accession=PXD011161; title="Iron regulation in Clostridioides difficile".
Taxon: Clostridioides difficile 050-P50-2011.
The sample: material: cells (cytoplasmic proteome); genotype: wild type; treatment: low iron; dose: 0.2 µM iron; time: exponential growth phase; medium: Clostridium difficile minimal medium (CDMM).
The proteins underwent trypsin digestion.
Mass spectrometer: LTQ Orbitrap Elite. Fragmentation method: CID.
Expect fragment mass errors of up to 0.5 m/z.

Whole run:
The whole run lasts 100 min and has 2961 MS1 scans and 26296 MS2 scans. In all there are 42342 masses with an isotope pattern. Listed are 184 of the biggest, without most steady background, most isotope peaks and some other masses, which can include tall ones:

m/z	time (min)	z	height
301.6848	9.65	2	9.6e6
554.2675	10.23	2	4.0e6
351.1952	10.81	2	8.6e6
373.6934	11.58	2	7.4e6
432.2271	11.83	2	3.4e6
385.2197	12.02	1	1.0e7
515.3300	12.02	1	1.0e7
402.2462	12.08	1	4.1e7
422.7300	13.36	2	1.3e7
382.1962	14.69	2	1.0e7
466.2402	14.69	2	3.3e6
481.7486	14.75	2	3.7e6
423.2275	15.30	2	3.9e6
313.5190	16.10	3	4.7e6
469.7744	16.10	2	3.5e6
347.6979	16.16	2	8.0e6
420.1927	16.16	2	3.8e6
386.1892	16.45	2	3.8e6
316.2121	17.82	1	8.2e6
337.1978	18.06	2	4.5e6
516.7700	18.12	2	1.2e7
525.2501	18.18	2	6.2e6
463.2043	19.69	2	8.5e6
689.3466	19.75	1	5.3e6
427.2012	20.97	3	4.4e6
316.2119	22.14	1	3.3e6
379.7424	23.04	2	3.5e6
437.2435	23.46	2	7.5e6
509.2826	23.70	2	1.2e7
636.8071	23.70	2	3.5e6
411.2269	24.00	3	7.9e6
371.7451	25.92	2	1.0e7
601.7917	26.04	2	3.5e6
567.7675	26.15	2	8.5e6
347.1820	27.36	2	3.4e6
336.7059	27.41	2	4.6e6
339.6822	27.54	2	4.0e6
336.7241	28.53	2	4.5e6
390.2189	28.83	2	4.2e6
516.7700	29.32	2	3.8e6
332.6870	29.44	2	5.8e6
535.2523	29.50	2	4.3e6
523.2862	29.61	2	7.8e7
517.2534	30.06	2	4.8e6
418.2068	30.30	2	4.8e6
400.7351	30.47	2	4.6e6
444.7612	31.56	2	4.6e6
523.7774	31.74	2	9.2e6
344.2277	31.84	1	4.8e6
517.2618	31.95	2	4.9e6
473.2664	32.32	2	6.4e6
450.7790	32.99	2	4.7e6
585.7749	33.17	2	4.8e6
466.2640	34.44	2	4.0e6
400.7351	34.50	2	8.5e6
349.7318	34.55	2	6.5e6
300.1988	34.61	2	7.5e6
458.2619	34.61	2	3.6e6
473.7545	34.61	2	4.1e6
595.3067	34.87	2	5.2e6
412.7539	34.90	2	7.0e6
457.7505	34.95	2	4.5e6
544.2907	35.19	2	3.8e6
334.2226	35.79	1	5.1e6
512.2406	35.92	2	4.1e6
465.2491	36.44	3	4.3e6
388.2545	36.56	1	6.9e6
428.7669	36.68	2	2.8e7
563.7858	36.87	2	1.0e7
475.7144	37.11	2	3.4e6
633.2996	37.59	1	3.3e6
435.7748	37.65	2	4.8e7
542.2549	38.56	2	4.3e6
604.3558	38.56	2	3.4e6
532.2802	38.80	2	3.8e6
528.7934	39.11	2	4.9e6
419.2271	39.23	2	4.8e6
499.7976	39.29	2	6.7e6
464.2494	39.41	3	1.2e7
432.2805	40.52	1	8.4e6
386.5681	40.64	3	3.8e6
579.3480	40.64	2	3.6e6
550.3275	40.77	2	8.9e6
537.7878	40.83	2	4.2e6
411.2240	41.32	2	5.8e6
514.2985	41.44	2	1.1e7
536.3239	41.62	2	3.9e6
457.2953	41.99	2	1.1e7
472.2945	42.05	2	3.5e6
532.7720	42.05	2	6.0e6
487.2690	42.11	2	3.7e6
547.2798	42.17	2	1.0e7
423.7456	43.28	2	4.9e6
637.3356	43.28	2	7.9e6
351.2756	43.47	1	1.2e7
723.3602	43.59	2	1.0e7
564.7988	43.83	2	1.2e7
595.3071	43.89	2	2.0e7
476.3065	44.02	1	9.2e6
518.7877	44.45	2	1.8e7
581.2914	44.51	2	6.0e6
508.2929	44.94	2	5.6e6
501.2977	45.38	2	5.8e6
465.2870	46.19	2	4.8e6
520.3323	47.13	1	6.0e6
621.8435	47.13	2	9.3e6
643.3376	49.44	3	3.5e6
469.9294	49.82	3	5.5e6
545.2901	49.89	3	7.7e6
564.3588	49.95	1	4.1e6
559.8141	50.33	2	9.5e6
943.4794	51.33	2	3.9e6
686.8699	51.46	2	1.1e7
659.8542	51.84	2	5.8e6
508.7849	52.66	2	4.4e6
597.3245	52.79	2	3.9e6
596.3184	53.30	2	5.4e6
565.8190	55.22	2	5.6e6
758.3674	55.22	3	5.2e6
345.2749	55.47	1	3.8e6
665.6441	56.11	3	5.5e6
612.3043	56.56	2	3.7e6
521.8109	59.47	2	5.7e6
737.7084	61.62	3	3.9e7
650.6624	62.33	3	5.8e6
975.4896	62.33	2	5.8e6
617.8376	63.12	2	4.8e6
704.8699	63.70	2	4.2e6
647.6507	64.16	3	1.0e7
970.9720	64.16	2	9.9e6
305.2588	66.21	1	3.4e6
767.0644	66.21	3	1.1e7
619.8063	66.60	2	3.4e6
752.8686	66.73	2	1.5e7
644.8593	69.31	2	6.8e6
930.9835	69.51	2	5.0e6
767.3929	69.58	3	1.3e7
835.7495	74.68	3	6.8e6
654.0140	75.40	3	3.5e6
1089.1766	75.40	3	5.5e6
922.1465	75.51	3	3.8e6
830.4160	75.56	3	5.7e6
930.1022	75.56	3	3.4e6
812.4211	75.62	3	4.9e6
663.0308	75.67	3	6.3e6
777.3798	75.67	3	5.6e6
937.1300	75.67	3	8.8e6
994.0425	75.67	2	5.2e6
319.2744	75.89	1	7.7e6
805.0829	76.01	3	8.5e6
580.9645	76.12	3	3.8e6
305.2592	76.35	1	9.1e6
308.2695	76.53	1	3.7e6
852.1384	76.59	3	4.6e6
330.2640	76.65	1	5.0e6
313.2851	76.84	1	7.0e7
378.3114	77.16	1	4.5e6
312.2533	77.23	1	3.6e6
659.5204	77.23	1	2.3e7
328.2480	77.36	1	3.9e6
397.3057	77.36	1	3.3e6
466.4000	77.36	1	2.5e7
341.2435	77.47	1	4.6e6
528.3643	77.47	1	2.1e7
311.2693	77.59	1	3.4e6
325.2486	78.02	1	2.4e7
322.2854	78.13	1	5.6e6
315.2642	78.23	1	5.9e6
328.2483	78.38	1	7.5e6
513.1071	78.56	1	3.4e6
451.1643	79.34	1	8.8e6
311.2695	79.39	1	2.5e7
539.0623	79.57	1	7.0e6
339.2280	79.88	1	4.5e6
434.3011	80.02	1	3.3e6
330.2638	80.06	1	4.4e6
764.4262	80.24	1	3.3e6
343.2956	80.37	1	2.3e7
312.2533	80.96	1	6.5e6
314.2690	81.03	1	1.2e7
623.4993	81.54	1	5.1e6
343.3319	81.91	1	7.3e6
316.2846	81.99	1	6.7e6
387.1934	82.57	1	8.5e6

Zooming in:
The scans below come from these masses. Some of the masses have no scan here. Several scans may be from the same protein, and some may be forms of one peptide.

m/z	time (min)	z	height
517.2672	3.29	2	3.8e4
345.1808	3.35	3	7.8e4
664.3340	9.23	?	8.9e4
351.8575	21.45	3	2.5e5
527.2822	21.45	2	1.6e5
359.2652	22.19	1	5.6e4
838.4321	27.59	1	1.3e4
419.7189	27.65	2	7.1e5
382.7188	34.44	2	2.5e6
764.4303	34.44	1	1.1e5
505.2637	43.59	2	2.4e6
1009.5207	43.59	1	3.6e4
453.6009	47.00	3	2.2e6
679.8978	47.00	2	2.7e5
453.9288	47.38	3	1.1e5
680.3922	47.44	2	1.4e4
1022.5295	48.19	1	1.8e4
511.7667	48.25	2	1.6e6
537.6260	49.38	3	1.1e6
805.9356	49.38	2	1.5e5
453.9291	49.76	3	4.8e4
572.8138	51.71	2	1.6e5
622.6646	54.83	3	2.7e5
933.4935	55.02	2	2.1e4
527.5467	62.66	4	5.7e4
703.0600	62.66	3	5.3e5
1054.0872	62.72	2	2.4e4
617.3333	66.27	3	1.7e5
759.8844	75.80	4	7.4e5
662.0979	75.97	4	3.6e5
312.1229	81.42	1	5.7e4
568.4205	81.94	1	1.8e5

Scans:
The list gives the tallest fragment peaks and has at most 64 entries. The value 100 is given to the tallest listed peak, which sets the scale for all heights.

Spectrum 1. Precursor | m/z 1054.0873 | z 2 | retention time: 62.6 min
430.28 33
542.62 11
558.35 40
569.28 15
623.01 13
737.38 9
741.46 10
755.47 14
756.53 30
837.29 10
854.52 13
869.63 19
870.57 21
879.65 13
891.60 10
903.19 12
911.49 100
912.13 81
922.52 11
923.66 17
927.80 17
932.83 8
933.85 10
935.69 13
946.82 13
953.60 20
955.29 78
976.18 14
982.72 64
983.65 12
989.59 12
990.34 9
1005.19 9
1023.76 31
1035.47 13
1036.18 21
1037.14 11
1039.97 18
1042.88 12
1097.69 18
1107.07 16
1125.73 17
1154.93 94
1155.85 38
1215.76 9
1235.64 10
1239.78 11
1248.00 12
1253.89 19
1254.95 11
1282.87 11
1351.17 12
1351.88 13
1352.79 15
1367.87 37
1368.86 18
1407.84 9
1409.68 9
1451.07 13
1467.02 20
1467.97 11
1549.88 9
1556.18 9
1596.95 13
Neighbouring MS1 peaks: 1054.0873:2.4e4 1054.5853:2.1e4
Peaks accounted for:
- y4, 430.28
- y5, 558.35
- y7, 756.53
- y8, 869.63
- y9, 982.72
- y10, 1097.69
- y11, 1154.93
- y12, 1253.89
- y13, 1367.87
- y14, 1467.02
- y17++, 911.49
- y18++, 955.29
- b8, 854.52
- b9, 953.60
- b11, 1125.73
- b13, 1351.88
- b15, 1549.88
- y9 M+1, 983.65
- y11 M+1, 1155.85
- y12 M+1, 1254.95
- y13 M+1, 1368.86
- y14 M+1, 1467.97
Possible peptides:
  VVSPEEVNVGDIIVVKPGEK - very high
Source protein: K/Mg/Cd/Cu/Zn/Na/Ca/Na/H-transporting P-type ATPase (CD630_03130, Q18D50)

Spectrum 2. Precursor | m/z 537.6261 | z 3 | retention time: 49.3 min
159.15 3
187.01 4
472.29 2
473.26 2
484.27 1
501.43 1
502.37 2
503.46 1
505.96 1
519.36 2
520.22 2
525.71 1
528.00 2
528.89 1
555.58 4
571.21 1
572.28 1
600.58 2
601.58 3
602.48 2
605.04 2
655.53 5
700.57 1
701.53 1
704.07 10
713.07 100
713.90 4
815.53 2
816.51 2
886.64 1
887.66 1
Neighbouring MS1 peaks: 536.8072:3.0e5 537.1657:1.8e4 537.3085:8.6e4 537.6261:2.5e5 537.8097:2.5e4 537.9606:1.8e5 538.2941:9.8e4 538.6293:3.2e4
Peaks accounted for:
- y10++, 555.58
- y12++, 655.53
- y13++, 713.07
- b2, 187.01
- b6, 601.58
- y13-H2O++, 704.07
- a2, 159.15
Possible peptides:
  SVDTVVFDKTGTLTK - high
Source protein: K/Mg/Cd/Cu/Zn/Na/Ca/Na/H-transporting P-type ATPase (CD630_03130, Q18D50)

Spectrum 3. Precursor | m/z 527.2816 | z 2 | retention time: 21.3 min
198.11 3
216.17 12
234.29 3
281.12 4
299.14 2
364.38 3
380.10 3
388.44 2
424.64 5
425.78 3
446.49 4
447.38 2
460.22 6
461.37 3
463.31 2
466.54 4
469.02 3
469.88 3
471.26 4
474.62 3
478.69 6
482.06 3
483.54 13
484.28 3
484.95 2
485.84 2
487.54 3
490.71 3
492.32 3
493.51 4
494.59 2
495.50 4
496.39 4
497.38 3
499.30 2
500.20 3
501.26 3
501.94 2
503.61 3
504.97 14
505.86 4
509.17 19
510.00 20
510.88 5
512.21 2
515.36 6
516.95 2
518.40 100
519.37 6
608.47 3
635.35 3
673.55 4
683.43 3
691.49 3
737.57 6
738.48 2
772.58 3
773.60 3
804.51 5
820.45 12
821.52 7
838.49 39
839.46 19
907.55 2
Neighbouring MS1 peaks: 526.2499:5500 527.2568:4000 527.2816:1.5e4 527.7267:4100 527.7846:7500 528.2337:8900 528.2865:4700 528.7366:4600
Peaks accounted for:
- y2, 234.29
- y5, 608.47
- y6, 737.57
- y7, 838.49
- b2, 216.17
- b7, 820.45
- b8, 907.55
- b2-H2O, 198.11
- b3-H2O, 299.14
- parent-H2O++, 518.40
- y6 M+1, 738.48
- y7 M+1, 839.46
Possible peptides:
  SKTENFISK - very high
Source protein: K/Mg/Cd/Cu/Zn/Na/Ca/Na/H-transporting P-type ATPase (CD630_03130, Q18D50)

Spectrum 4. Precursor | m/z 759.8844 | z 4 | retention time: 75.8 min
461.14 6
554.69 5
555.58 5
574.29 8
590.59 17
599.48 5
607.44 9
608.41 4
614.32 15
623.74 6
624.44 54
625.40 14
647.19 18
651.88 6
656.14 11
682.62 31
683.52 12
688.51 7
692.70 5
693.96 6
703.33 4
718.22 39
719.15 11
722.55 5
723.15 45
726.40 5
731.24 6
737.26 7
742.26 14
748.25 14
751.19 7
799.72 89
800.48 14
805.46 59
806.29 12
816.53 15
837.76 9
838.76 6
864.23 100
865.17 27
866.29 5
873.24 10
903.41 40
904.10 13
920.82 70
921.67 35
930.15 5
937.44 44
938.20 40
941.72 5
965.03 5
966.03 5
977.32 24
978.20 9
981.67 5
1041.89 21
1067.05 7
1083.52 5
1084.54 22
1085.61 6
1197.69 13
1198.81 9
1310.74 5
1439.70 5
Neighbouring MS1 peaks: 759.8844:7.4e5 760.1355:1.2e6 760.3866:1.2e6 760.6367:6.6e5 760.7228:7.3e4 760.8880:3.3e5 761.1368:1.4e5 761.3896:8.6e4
Peaks accounted for:
- y11++, 590.59
- y12++, 647.19
- y13++, 682.62
- y14++, 718.22
- y15++, 799.72
- y16++, 864.23
- y17++, 920.82
- y17+++, 614.32
- y18++, 977.32
- y18+++, 651.88
- y19++, 1041.89
- y22+++, 805.46
- b6, 624.44
- b10, 1084.54
- b11, 1197.69
- b12, 1310.74
- b12++, 656.14
- b13, 1439.70
- b15++, 837.76
- b16++, 873.24
- b18++, 965.03
- b6-NH3, 607.44
- y26+++ or b9-H2O, 937.44
- b6-NH3 M+1, 608.41
- b6 M+1, 625.40
- b10 M+1, 1085.61
- b11 M+1, 1198.81
Possible peptides:
  LNPEGISDEELLEYAAIAEVNSNHPIAK - high
Source protein: K/Mg/Cd/Cu/Zn/Na/Ca/Na/H-transporting P-type ATPase (CD630_03130, Q18D50)

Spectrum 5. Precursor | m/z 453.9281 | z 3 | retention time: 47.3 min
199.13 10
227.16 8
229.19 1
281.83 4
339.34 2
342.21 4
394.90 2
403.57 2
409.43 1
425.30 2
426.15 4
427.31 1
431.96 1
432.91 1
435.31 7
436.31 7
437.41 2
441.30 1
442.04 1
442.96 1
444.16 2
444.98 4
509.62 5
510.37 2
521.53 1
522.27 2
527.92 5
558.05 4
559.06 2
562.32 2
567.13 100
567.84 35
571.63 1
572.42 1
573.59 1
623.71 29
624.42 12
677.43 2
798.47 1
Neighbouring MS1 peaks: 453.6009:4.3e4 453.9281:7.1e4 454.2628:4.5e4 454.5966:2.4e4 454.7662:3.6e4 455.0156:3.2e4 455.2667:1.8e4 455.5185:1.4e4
Peaks accounted for:
- y5, 562.32
- y5++, 281.83
- y6, 677.43
- y6++, 339.34
- y10++, 567.13
- y11++, 623.71
- b2, 227.16
- a2, 199.13
Possible peptides:
  ILDLVEN[Deamidated]SSIKK - very high
Source protein: K/Mg/Cd/Cu/Zn/Na/Ca/Na/H-transporting P-type ATPase (CD630_03130, Q18D50)

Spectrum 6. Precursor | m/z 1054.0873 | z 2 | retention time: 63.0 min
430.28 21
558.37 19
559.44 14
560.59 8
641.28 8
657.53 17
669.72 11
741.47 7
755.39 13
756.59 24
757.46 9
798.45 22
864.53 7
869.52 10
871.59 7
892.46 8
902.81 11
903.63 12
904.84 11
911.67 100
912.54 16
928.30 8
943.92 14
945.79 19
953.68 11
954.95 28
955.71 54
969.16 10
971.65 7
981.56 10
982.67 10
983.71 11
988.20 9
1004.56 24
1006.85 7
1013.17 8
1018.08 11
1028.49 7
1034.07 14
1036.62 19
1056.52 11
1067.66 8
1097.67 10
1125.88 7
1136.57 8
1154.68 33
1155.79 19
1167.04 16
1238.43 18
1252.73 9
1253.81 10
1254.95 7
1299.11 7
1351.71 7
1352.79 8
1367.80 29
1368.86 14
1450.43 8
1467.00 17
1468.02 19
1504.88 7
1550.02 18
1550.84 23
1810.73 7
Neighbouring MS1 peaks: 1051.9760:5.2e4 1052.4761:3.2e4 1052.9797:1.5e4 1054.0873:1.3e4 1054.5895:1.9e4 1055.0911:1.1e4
Same precursor as scan 1 and at about the same time. Recurring here: that scan's y7, y8, y10, y11, y12, y13, y14 and y17++.
Peaks accounted for:
- y4, 430.28
- y5, 558.37
- y6, 657.53
- y7, 756.59
- y8, 869.52
- y10, 1097.67
- y11, 1154.68
- y12, 1253.81
- y13, 1367.80
- y14, 1467.00
- y15++, 798.45
- y17++, 911.67
- y19++, 1004.56
- b6, 641.28
- b9, 953.68
- b12, 1238.43
- b13, 1351.71
- b15, 1550.02
- y11-H2O, 1136.57
- y7 M+1, 757.46
- y11 M+1, 1155.79
- y12 M+1, 1254.95
- y13 M+1, 1368.86
- y14 M+1, 1468.02
Possible peptides:
  VVSPEEVNVGDIIVVKPGEK - very high
Source protein: K/Mg/Cd/Cu/Zn/Na/Ca/Na/H-transporting P-type ATPase (CD630_03130, Q18D50)

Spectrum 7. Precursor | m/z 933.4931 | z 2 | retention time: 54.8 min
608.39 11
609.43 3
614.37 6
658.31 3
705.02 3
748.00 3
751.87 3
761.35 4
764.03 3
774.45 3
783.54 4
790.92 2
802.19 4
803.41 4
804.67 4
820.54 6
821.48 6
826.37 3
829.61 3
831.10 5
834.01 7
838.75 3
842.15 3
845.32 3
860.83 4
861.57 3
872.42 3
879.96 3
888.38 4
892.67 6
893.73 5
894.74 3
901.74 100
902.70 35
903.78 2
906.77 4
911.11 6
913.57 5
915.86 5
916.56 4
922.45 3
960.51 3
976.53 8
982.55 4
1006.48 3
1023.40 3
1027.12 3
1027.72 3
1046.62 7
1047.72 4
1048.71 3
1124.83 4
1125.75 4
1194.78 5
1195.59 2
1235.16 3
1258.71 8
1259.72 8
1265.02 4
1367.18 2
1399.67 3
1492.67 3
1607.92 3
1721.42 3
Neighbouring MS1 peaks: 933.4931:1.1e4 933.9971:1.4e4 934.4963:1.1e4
Peaks accounted for:
- y5, 608.39
- y7, 820.54
- y8, 976.53
- b9, 1046.62
- b11, 1258.71
- b8-H2O, 872.42
- b9 M+1, 1047.72
- b11 M+1, 1259.72
Possible peptides:
  SITSLM[Oxidation]QIRPDYANLK - high
Source protein: K/Mg/Cd/Cu/Zn/Na/Ca/Na/H-transporting P-type ATPase (CD630_03130, Q18D50)

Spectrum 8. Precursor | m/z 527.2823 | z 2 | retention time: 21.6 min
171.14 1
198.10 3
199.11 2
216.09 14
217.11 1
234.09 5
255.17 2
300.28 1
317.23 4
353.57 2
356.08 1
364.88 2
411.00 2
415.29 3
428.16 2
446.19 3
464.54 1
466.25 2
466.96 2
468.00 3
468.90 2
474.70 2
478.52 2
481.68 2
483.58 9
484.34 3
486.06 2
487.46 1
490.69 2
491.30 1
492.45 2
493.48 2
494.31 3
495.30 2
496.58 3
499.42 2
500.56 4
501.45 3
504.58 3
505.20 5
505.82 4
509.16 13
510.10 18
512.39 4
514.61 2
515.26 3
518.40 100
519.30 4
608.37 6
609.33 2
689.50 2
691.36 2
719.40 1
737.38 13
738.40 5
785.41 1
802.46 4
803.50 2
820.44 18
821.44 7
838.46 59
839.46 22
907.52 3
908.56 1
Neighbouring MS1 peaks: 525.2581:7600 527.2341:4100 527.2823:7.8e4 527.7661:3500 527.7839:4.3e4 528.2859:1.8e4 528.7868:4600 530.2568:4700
The same precursor as scan 3 and at about the same time. Shared peaks include that scan's b2, b7, b8, y2, y5, y6 and y7.
Peaks accounted for:
- y2, 234.09
- y4, 494.31
- y5, 608.37
- y6, 737.38
- y7, 838.46
- y8++, 483.58
- b2, 216.09
- b3, 317.23
- b4, 446.19
- b7, 820.44
- b8, 907.52
- b2-H2O, 198.10
- b7-H2O, 802.46
- parent-H2O++, 518.40
- y5 M+1, 609.33
- y6 M+1, 738.40
- y7 M+1, 839.46
- b8 M+1, 908.56
Possible peptides:
  SKTENFISK - very high
Source protein: K/Mg/Cd/Cu/Zn/Na/Ca/Na/H-transporting P-type ATPase (CD630_03130, Q18D50)

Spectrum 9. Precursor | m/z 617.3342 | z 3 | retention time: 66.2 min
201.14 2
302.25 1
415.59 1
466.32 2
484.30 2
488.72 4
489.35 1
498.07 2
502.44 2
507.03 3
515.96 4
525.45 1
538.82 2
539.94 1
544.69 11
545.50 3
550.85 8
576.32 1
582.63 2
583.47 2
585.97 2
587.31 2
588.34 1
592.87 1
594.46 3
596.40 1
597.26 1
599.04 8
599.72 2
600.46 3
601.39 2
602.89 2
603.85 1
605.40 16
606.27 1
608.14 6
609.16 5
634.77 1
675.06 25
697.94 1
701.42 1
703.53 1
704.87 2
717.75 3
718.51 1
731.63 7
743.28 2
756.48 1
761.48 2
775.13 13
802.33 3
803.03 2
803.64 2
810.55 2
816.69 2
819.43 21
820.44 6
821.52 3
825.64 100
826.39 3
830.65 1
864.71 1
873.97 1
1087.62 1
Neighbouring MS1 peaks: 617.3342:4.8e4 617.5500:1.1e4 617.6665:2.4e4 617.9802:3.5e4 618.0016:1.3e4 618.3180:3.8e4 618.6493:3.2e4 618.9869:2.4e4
Peaks accounted for:
- y8++, 488.72
- y11++, 675.06
- y12++, 731.63
- y13++, 775.13
- y14++, 825.64
- y14+++, 550.85
- b2, 201.14
- b9++, 515.96
- y7-H2O, 802.33
- y10-H2O++, 600.46
- b5-H2O, 484.30
- a6, 605.40
Possible peptides:
  SITSLMQIRPDYANLK - very high
Source protein: K/Mg/Cd/Cu/Zn/Na/Ca/Na/H-transporting P-type ATPase (CD630_03130, Q18D50)

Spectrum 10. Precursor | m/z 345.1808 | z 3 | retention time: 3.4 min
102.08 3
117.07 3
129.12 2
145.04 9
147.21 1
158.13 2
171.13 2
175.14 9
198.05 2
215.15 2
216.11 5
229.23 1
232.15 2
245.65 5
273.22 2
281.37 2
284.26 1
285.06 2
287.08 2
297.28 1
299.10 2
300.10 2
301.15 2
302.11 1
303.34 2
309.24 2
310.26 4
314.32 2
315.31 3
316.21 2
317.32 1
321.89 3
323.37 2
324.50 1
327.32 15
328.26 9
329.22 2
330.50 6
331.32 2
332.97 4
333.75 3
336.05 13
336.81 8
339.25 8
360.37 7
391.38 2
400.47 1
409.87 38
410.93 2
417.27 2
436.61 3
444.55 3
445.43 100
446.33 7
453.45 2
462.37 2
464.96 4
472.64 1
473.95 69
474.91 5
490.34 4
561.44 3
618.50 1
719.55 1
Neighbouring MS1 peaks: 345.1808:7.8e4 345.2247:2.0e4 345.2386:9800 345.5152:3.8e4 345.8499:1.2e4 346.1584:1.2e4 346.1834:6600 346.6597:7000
Peaks accounted for:
- y4, 490.34
- y5++, 303.34
- y6++, 360.37
- y7++, 409.87
- y8++, 445.43
- y9++, 473.95
- b2, 145.04
- b3, 216.11
- b4, 315.31
- b5++, 215.15
- a2, 117.07
Possible peptides:
  SGAVNDTNKK - very high
Source protein: K/Mg/Cd/Cu/Zn/Na/Ca/Na/H-transporting P-type ATPase (CD630_03130, Q18D50)

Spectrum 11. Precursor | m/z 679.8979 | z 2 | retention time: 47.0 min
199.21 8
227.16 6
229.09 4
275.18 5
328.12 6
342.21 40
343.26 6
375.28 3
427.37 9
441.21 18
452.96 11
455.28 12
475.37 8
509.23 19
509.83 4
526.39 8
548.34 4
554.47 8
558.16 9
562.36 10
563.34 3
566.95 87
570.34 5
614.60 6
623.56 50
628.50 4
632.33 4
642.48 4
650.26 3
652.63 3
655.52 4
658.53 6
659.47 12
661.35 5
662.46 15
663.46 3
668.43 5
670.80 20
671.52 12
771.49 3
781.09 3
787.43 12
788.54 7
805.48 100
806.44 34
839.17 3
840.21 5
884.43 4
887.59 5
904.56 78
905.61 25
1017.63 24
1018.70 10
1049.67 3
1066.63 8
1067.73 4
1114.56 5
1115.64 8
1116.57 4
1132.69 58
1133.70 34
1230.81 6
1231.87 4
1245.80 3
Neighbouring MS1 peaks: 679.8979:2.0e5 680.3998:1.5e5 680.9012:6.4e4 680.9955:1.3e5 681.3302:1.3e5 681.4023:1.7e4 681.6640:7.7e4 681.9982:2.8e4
Relative to scan 5, this peptide measures about 0.98 Da lighter. The peaks in common include that scan's b2, y5, y10++ and y11++.
Peaks accounted for:
- y2, 275.18
- y4, 475.37
- y5, 562.36
- y7, 805.48
- y8, 904.56
- y8++, 452.96
- y9, 1017.63
- y9++, 509.23
- y10, 1132.69
- y10++, 566.95
- y11, 1245.80
- y11++, 623.56
- b2, 227.16
- b3, 342.21
- b4, 455.28
- b5, 554.47
- b8, 884.43
- y6-H2O, 658.53
- y6-NH3, 659.47
- y7-H2O, 787.43
- y8-NH3, 887.59
- y10-H2O, 1114.56
- y10-NH3, 1115.64
- b10-H2O, 1066.63
- a2, 199.21
- a4, 427.37
- a5, 526.39
- a6, 655.52
- parent-H2O++, 670.80
- y5 M+1, 563.34
- y7 M+1, 806.44
- y8 M+1, 905.61
- y9 M+1, 1018.70
- y10-NH3 M+1, 1116.57
- y10 M+1, 1133.70
Possible peptides:
  ILDLVENSSIKK - very high
Source protein: K/Mg/Cd/Cu/Zn/Na/Ca/Na/H-transporting P-type ATPase (CD630_03130, Q18D50)

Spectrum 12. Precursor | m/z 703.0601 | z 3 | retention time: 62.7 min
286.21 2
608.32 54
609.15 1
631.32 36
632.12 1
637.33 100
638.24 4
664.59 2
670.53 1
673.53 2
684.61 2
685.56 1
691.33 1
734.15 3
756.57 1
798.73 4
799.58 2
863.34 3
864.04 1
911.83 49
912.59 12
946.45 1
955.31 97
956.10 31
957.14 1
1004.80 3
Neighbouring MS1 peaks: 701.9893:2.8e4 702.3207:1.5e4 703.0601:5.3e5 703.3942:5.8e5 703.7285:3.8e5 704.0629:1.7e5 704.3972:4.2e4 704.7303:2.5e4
Same neutral mass as scan 6, at another charge and at about the same time. Recurring here: scan 6's y15++, y17++ and y19++.
Peaks accounted for:
- y13++, 684.61
- y14++, 734.15
- y15++, 798.73
- y16++, 863.34
- y17++, 911.83
- y17+++, 608.32
- y18++, 955.31
- y18+++, 637.33
- y19++, 1004.80
- b3, 286.21
Possible peptides:
  VVSPEEVNVGDIIVVKPGEK - high
Source protein: K/Mg/Cd/Cu/Zn/Na/Ca/Na/H-transporting P-type ATPase (CD630_03130, Q18D50)

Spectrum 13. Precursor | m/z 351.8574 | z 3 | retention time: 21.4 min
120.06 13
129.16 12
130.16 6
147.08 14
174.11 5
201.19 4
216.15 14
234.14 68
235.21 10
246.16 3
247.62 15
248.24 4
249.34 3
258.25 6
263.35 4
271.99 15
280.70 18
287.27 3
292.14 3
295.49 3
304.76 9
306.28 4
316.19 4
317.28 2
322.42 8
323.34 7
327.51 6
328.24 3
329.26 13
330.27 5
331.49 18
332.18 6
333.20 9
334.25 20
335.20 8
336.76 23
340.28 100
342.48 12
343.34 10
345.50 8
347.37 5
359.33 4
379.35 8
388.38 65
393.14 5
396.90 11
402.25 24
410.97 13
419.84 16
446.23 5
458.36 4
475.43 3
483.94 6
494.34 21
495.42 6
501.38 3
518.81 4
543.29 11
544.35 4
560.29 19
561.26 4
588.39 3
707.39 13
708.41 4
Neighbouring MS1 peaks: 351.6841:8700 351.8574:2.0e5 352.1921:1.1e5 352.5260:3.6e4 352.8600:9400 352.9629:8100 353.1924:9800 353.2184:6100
Same neutral mass as scan 8, in a different charge state and at about the same time. The peaks in common include that scan's b2, b4, y2, y4 and y8++.
Peaks accounted for:
- y1, 147.08
- y2, 234.14
- y3, 347.37
- y4, 494.34
- y4++, 247.62
- y5++, 304.76
- y7++, 419.84
- y8++, 483.94
- b2, 216.15
- b4, 446.23
- b5, 560.29
- b5++, 280.70
- b6, 707.39
- y1-H2O, 129.16
- y3-H2O, 329.26
- b5-NH3, 543.29
- b7++ or y7-H2O++, 410.97
- imm(F), 120.06
- y4 M+1, 495.42
- b5-NH3 M+1, 544.35
- b5 M+1, 561.26
- b6 M+1, 708.41
Possible peptides:
  SKTENFISK - very high
Source protein: K/Mg/Cd/Cu/Zn/Na/Ca/Na/H-transporting P-type ATPase (CD630_03130, Q18D50)

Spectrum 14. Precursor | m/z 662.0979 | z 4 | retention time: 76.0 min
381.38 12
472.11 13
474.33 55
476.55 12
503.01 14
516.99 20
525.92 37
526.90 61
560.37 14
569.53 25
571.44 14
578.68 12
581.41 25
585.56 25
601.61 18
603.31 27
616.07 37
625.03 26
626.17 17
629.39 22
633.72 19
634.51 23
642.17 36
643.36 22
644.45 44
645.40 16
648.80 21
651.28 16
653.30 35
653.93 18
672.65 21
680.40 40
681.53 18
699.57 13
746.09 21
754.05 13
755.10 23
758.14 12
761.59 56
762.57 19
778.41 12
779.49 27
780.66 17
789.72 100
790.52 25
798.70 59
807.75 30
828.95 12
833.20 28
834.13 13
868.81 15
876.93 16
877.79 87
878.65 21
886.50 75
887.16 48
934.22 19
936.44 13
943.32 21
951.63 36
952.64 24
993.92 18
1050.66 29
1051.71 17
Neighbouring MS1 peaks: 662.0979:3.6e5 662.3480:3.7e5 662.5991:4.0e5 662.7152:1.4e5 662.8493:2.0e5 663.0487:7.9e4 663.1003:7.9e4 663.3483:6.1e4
Peaks accounted for:
- y4, 474.33
- y5, 603.31
- y7, 761.59
- y12++, 625.03
- y14++, 755.10
- y15++, 798.70
- b6, 581.41
- b7, 680.40
- b8, 779.49
- b10, 951.63
- b11, 1050.66
- b14++, 699.57
- b16++, 807.75
- b18++, 886.50
- b19++, 943.32
- y18++ or b19-H2O++, 934.22
- y7 M+1, 762.57
- b8 M+1, 780.66
- b10 M+1, 952.64
- b11 M+1, 1051.71
Possible peptides:
  VPLDGVVVDGVSM[Oxidation]LDTSALTGESVLR - very high
Source protein: K/Mg/Cd/Cu/Zn/Na/Ca/Na/H-transporting P-type ATPase (CD630_03130, Q18D50)

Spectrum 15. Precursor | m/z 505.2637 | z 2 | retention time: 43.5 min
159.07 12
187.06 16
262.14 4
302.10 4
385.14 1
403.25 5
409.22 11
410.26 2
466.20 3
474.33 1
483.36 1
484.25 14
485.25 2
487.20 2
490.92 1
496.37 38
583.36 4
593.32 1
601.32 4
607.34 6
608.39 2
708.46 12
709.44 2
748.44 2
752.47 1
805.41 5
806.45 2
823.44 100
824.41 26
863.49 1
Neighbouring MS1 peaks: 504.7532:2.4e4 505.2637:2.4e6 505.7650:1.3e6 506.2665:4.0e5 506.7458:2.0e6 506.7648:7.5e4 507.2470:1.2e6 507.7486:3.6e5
Peaks accounted for:
- y2, 262.14
- y3, 409.22
- y5, 607.34
- y6, 708.46
- y7, 823.44
- b2, 187.06
- b3, 302.10
- b4, 403.25
- b6, 601.32
- b7, 748.44
- y7-H2O, 805.41
- b4-H2O, 385.14
- b5-H2O, 484.25
- b6-H2O, 583.36
- a2, 159.07
- parent-H2O++, 496.37
- y3 M+1, 410.26
- y5 M+1, 608.39
- y6 M+1, 709.44
- y7 M+1, 824.41
Possible peptides:
  SVDTVVFDK - very high
Source protein: K/Mg/Cd/Cu/Zn/Na/Ca/Na/H-transporting P-type ATPase (CD630_03130, Q18D50)

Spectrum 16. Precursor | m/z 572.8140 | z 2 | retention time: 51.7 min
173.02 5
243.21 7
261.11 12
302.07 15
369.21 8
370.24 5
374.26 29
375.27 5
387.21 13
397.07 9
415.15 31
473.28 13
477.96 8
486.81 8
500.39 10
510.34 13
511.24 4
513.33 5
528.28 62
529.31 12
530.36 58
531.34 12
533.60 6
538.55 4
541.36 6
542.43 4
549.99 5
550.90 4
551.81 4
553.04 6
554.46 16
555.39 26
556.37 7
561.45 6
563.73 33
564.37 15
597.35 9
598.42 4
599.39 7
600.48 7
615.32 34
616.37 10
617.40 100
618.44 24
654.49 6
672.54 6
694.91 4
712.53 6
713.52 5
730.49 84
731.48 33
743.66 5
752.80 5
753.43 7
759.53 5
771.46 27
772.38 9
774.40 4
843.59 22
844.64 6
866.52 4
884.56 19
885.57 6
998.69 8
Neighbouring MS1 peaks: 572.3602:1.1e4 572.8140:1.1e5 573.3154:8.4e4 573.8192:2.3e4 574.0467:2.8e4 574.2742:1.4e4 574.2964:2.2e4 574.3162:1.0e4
Peaks accounted for:
- y2, 261.11
- y3, 374.26
- y4, 473.28
- y5, 530.36
- y6, 617.40
- y7, 730.49
- y8, 843.59
- y9++, 486.81
- b2, 173.02
- b3, 302.07
- b4, 415.15
- b5, 528.28
- b6, 615.32
- b8, 771.46
- b9, 884.56
- b10, 998.69
- y2-H2O, 243.21
- y5-NH3, 513.33
- y6-H2O, 599.39
- y7-H2O, 712.53
- b4-H2O, 397.07
- b5-H2O, 510.34
- b6-H2O, 597.35
- b8-H2O, 753.43
- b9-H2O, 866.52
- a4, 387.21
- parent-H2O++, 563.73
- y3 M+1, 375.27
- b5-H2O M+1, 511.24
- b5 M+1, 529.31
- y5 M+1, 531.34
- b6-H2O M+1, 598.42
- b6 M+1, 616.37
- y6 M+1, 618.44
- y7 M+1, 731.48
- b8 M+1, 772.38
- y8 M+1, 844.64
- b9 M+1, 885.57
Possible peptides:
  GDEILSGVINK - very high
Source protein: K/Mg/Cd/Cu/Zn/Na/Ca/Na/H-transporting P-type ATPase (CD630_03130, Q18D50)

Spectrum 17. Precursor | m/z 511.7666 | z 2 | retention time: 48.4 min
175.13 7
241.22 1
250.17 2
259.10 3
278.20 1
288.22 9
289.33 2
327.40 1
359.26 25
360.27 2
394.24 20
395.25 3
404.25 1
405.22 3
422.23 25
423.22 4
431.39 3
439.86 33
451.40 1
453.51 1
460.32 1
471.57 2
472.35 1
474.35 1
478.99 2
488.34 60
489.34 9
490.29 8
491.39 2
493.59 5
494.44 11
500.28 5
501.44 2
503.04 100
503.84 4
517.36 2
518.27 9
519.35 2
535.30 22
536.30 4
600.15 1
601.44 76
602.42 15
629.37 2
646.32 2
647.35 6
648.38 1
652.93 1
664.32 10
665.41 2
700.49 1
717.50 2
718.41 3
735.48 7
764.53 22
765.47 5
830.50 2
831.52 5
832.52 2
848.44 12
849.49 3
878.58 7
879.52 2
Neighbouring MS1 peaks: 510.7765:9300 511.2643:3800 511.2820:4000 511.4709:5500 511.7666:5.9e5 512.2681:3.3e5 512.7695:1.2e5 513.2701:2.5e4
Peaks accounted for:
- y1, 175.13
- y2, 288.22
- y3, 359.26
- y4, 488.34
- y5, 601.44
- y6, 764.53
- y7, 878.58
- y7++, 439.86
- b3, 259.10
- b4, 422.23
- b5, 535.30
- b6, 664.32
- b7, 735.48
- b8, 848.44
- b4-NH3, 405.22
- b5-NH3, 518.27
- b6-NH3, 647.35
- b7-H2O, 717.50
- b7-NH3, 718.41
- b8-H2O, 830.50
- b8-NH3, 831.52
- a4, 394.24
- parent-H2O++, 503.04
- y3 M+1, 360.27
- b4 M+1, 423.22
- y4 M+1, 489.34
- b5-NH3 M+1, 519.35
- b5 M+1, 536.30
- y5 M+1, 602.42
- b6-NH3 M+1, 648.38
- b6 M+1, 665.41
- y6 M+1, 765.47
- b8-NH3 M+1, 832.52
- b8 M+1, 849.49
- y7 M+1, 879.52
Possible peptides:
  GSNYLEALR - very high
Source protein: K/Mg/Cd/Cu/Zn/Na/Ca/Na/H-transporting P-type ATPase (CD630_03130, Q18D50)

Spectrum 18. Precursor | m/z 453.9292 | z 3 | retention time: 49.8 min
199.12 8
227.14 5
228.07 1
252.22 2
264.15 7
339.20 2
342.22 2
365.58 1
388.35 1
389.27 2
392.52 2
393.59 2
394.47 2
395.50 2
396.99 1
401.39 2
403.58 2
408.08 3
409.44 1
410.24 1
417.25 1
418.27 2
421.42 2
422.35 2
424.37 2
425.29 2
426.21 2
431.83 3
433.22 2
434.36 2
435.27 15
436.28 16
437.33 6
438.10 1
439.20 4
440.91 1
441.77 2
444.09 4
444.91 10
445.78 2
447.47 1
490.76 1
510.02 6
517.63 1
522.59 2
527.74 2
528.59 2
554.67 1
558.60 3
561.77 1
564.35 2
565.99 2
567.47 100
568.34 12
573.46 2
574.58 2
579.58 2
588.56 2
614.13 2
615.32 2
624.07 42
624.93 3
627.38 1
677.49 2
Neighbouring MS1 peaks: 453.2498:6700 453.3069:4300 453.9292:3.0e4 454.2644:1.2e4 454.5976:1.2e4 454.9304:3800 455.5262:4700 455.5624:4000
Same precursor as scan 5, but 2 min later. Shared peaks include that scan's b2, y6, y10++ and y11++.
Peaks accounted for:
- y6, 677.49
- y9++, 510.02
- y10++, 567.47
- y11++, 624.07
- b2, 227.14
- a2, 199.12
Possible peptides:
  ILDLVEN[Deamidated]SSIKK - high
Source protein: K/Mg/Cd/Cu/Zn/Na/Ca/Na/H-transporting P-type ATPase (CD630_03130, Q18D50)

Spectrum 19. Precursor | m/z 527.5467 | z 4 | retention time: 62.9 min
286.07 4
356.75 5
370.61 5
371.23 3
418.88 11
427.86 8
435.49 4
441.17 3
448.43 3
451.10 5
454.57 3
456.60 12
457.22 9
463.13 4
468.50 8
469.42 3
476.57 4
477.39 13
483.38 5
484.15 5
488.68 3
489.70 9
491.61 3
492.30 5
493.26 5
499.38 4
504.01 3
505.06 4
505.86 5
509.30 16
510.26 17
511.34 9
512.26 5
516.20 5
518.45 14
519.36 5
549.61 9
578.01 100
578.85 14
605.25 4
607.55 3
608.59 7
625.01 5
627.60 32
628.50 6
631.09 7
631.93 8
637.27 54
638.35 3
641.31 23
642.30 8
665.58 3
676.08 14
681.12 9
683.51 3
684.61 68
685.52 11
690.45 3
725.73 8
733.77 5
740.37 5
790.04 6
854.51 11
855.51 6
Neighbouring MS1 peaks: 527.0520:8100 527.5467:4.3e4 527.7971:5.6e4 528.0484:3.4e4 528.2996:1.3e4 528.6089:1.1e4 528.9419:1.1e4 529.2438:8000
The same neutral mass as scan 12, in a different charge state and at about the same time. The peaks in common include scan 12's b3, y13++ and y18+++.
Peaks accounted for:
- y10++, 549.61
- y11++, 578.01
- y12++, 627.60
- y13++, 684.61
- y14+++, 489.70
- y18+++, 637.27
- b3, 286.07
- b6, 641.31
- b7, 740.37
- b8, 854.51
- b9++, 477.39
- b6 M+1, 642.30
- b8 M+1, 855.51
Possible peptides:
  VVSPEEVNVGDIIVVKPGEK - very high
Source protein: K/Mg/Cd/Cu/Zn/Na/Ca/Na/H-transporting P-type ATPase (CD630_03130, Q18D50)

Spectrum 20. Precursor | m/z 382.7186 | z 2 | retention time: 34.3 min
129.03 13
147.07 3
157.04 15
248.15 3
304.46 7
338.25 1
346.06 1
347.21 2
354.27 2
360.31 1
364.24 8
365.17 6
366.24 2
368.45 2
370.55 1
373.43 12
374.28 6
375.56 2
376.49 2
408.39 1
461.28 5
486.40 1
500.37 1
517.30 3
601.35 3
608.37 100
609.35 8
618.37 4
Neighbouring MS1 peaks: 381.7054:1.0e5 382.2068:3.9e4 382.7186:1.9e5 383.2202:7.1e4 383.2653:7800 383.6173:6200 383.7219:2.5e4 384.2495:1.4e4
Peaks accounted for:
- y1, 147.07
- y2, 248.15
- y3, 347.21
- y4, 461.28
- y5, 608.37
- b2, 157.04
- b5, 517.30
- b6, 618.37
- b6-NH3, 601.35
- a2 or y1-H2O, 129.03
- parent-H2O++, 373.43
- y5 M+1, 609.35
Possible peptides:
  GVFNVTK - very high
Source protein: K/Mg/Cd/Cu/Zn/Na/Ca/Na/H-transporting P-type ATPase (CD630_03130, Q18D50)

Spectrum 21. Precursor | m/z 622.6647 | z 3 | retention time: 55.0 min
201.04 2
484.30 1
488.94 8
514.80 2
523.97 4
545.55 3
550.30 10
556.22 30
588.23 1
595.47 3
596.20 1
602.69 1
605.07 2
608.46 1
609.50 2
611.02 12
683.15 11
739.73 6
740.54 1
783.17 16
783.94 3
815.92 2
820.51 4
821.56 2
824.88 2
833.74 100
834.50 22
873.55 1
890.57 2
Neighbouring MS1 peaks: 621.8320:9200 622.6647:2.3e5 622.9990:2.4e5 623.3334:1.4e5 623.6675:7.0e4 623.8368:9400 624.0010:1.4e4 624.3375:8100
Against scan 9, the neutral mass is about 15.99 Da heavier. The peaks in common include that scan's b2 and y8++. Shifted by that mass, divided by the ion's charge: that scan's b9++ to 523.97, y11++ to 683.15, y12++ to 739.73, y13++ to 783.17, y14++ to 833.74.
Peaks accounted for:
- y7, 820.51
- y8++, 488.94
- y9++, 545.55
- y10++, 609.50
- y11++, 683.15
- y12++, 739.73
- y13++, 783.17
- y14++, 833.74
- y14+++, 556.22
- b2, 201.04
- b8, 890.57
- b9++, 523.97
- y14-H2O+++, 550.30
- y7 M+1, 821.56
Possible peptides:
  SITSLM[Oxidation]QIRPDYANLK - very high
Source protein: K/Mg/Cd/Cu/Zn/Na/Ca/Na/H-transporting P-type ATPase (CD630_03130, Q18D50)

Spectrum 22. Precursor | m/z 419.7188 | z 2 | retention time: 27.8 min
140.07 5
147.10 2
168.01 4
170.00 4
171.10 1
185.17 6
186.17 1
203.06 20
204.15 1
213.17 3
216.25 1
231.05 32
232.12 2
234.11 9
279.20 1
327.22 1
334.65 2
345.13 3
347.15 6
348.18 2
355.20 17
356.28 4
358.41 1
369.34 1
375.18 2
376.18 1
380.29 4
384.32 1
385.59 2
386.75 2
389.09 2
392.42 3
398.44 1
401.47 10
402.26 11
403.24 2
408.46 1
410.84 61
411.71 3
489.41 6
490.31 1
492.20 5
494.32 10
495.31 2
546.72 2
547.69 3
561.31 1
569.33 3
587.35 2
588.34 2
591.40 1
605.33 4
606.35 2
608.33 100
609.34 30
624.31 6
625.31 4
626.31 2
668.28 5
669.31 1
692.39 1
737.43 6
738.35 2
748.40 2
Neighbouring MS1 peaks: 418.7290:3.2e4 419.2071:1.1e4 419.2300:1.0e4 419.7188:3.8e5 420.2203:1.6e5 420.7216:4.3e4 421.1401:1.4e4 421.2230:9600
Relative to scan 3, this peptide measures about 215.13 Da lighter. Recurring here: scan 3's y2, y5 and y6. Moved by the same mass: scan 3's b7 to 605.33 (b5 here).
Peaks accounted for:
- y2, 234.11
- y3, 347.15
- y4, 494.32
- y5, 608.33
- y6, 737.43
- b2, 231.05
- b3, 345.13
- b4, 492.20
- b5, 605.33
- b2-H2O, 213.17
- b5-H2O, 587.35
- a2, 203.06
- parent-H2O++, 410.84
- y4 M+1, 495.31
- b5 M+1, 606.35
- y5 M+1, 609.34
- y6 M+1, 738.35
Possible peptides:
  TENFISK - very high
Source protein: K/Mg/Cd/Cu/Zn/Na/Ca/Na/H-transporting P-type ATPase (CD630_03130, Q18D50)

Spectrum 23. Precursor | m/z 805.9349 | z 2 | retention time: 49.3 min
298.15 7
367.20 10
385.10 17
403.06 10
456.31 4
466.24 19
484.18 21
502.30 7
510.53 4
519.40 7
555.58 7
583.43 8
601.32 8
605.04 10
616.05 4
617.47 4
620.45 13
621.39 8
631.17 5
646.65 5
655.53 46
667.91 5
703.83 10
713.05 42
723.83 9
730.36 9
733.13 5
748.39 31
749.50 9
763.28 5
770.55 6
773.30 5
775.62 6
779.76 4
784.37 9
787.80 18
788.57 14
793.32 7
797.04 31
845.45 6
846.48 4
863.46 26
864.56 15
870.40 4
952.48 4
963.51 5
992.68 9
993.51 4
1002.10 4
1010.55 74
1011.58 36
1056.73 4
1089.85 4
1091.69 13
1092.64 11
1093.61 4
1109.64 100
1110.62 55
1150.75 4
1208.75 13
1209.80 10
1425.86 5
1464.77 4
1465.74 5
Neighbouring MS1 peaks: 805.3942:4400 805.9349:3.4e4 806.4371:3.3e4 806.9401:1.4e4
Same neutral mass as scan 2, in a different charge state and at about the same time. Shared peaks include scan 2's b6, y12++ and y13++.
Peaks accounted for:
- y5, 519.40
- y6, 620.45
- y9, 1010.55
- y10, 1109.64
- y11, 1208.75
- y11++, 605.04
- y12++, 655.53
- y13++, 713.05
- b4, 403.06
- b6, 601.32
- b14, 1464.77
- y10-H2O, 1091.69
- b4-H2O, 385.10
- b5-H2O, 484.18
- b6-H2O, 583.43
- b7-H2O, 730.36
- a9, 963.51
- y7 or b7, 748.39
- y8 or b8, 863.46
- parent-H2O++, 797.04
- y9 M+1, 1011.58
- y10 M+1, 1110.62
- y11 M+1, 1209.80
- b14 M+1, 1465.74
Possible peptides:
  SVDTVVFDKTGTLTK - very high
Source protein: K/Mg/Cd/Cu/Zn/Na/Ca/Na/H-transporting P-type ATPase (CD630_03130, Q18D50)

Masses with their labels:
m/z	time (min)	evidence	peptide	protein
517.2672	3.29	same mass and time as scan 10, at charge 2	SGAVNDTNKK	K/Mg/Cd/Cu/Zn/Na/Ca/Na/H-transporting P-type ATPase (Q18D50)
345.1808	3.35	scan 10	SGAVNDTNKK	K/Mg/Cd/Cu/Zn/Na/Ca/Na/H-transporting P-type ATPase (Q18D50)
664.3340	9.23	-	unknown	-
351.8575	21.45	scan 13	SKTENFISK	K/Mg/Cd/Cu/Zn/Na/Ca/Na/H-transporting P-type ATPase (Q18D50)
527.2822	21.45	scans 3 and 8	SKTENFISK	K/Mg/Cd/Cu/Zn/Na/Ca/Na/H-transporting P-type ATPase (Q18D50)
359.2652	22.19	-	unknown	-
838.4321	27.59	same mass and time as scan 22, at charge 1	TENFISK	K/Mg/Cd/Cu/Zn/Na/Ca/Na/H-transporting P-type ATPase (Q18D50)
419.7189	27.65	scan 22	TENFISK	K/Mg/Cd/Cu/Zn/Na/Ca/Na/H-transporting P-type ATPase (Q18D50)
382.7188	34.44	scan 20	GVFNVTK	K/Mg/Cd/Cu/Zn/Na/Ca/Na/H-transporting P-type ATPase (Q18D50)
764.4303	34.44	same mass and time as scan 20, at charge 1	GVFNVTK	K/Mg/Cd/Cu/Zn/Na/Ca/Na/H-transporting P-type ATPase (Q18D50)
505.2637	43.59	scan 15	SVDTVVFDK	K/Mg/Cd/Cu/Zn/Na/Ca/Na/H-transporting P-type ATPase (Q18D50)
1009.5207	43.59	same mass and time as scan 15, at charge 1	SVDTVVFDK	K/Mg/Cd/Cu/Zn/Na/Ca/Na/H-transporting P-type ATPase (Q18D50)
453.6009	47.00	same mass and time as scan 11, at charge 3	ILDLVENSSIKK	K/Mg/Cd/Cu/Zn/Na/Ca/Na/H-transporting P-type ATPase (Q18D50)
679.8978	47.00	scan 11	ILDLVENSSIKK	K/Mg/Cd/Cu/Zn/Na/Ca/Na/H-transporting P-type ATPase (Q18D50)
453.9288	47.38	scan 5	ILDLVEN[Deamidated]SSIKK	K/Mg/Cd/Cu/Zn/Na/Ca/Na/H-transporting P-type ATPase (Q18D50)
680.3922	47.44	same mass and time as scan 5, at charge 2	ILDLVEN[Deamidated]SSIKK	K/Mg/Cd/Cu/Zn/Na/Ca/Na/H-transporting P-type ATPase (Q18D50)
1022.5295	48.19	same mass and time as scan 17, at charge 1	GSNYLEALR	K/Mg/Cd/Cu/Zn/Na/Ca/Na/H-transporting P-type ATPase (Q18D50)
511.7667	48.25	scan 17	GSNYLEALR	K/Mg/Cd/Cu/Zn/Na/Ca/Na/H-transporting P-type ATPase (Q18D50)
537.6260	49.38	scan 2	SVDTVVFDKTGTLTK	K/Mg/Cd/Cu/Zn/Na/Ca/Na/H-transporting P-type ATPase (Q18D50)
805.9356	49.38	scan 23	SVDTVVFDKTGTLTK	K/Mg/Cd/Cu/Zn/Na/Ca/Na/H-transporting P-type ATPase (Q18D50)
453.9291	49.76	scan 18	ILDLVEN[Deamidated]SSIKK	K/Mg/Cd/Cu/Zn/Na/Ca/Na/H-transporting P-type ATPase (Q18D50)
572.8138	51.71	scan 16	GDEILSGVINK	K/Mg/Cd/Cu/Zn/Na/Ca/Na/H-transporting P-type ATPase (Q18D50)
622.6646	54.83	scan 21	SITSLM[Oxidation]QIRPDYANLK	K/Mg/Cd/Cu/Zn/Na/Ca/Na/H-transporting P-type ATPase (Q18D50)
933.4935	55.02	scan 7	SITSLM[Oxidation]QIRPDYANLK	K/Mg/Cd/Cu/Zn/Na/Ca/Na/H-transporting P-type ATPase (Q18D50)
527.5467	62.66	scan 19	VVSPEEVNVGDIIVVKPGEK	K/Mg/Cd/Cu/Zn/Na/Ca/Na/H-transporting P-type ATPase (Q18D50)
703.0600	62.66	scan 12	VVSPEEVNVGDIIVVKPGEK	K/Mg/Cd/Cu/Zn/Na/Ca/Na/H-transporting P-type ATPase (Q18D50)
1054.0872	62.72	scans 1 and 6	VVSPEEVNVGDIIVVKPGEK	K/Mg/Cd/Cu/Zn/Na/Ca/Na/H-transporting P-type ATPase (Q18D50)
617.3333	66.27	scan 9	SITSLMQIRPDYANLK	K/Mg/Cd/Cu/Zn/Na/Ca/Na/H-transporting P-type ATPase (Q18D50)
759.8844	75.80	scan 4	LNPEGISDEELLEYAAIAEVNSNHPIAK	K/Mg/Cd/Cu/Zn/Na/Ca/Na/H-transporting P-type ATPase (Q18D50)
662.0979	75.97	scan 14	VPLDGVVVDGVSM[Oxidation]LDTSALTGESVLR	K/Mg/Cd/Cu/Zn/Na/Ca/Na/H-transporting P-type ATPase (Q18D50)
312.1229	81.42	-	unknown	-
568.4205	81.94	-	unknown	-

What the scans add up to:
- Scans 1, 2, 3, 4, 5, 6, 7, 8, 9, 10, 11, 12, 13, 14, 15, 16, 17, 18, 19, 20, 21, 22 and 23: 13 peptides of K/Mg/Cd/Cu/Zn/Na/Ca/Na/H-transporting P-type ATPase (CD630_03130, Q18D50). These scans cover residues 177-186, 289-304, 311-356, 361-371, 391-411 and 483-541 of its 795 residues.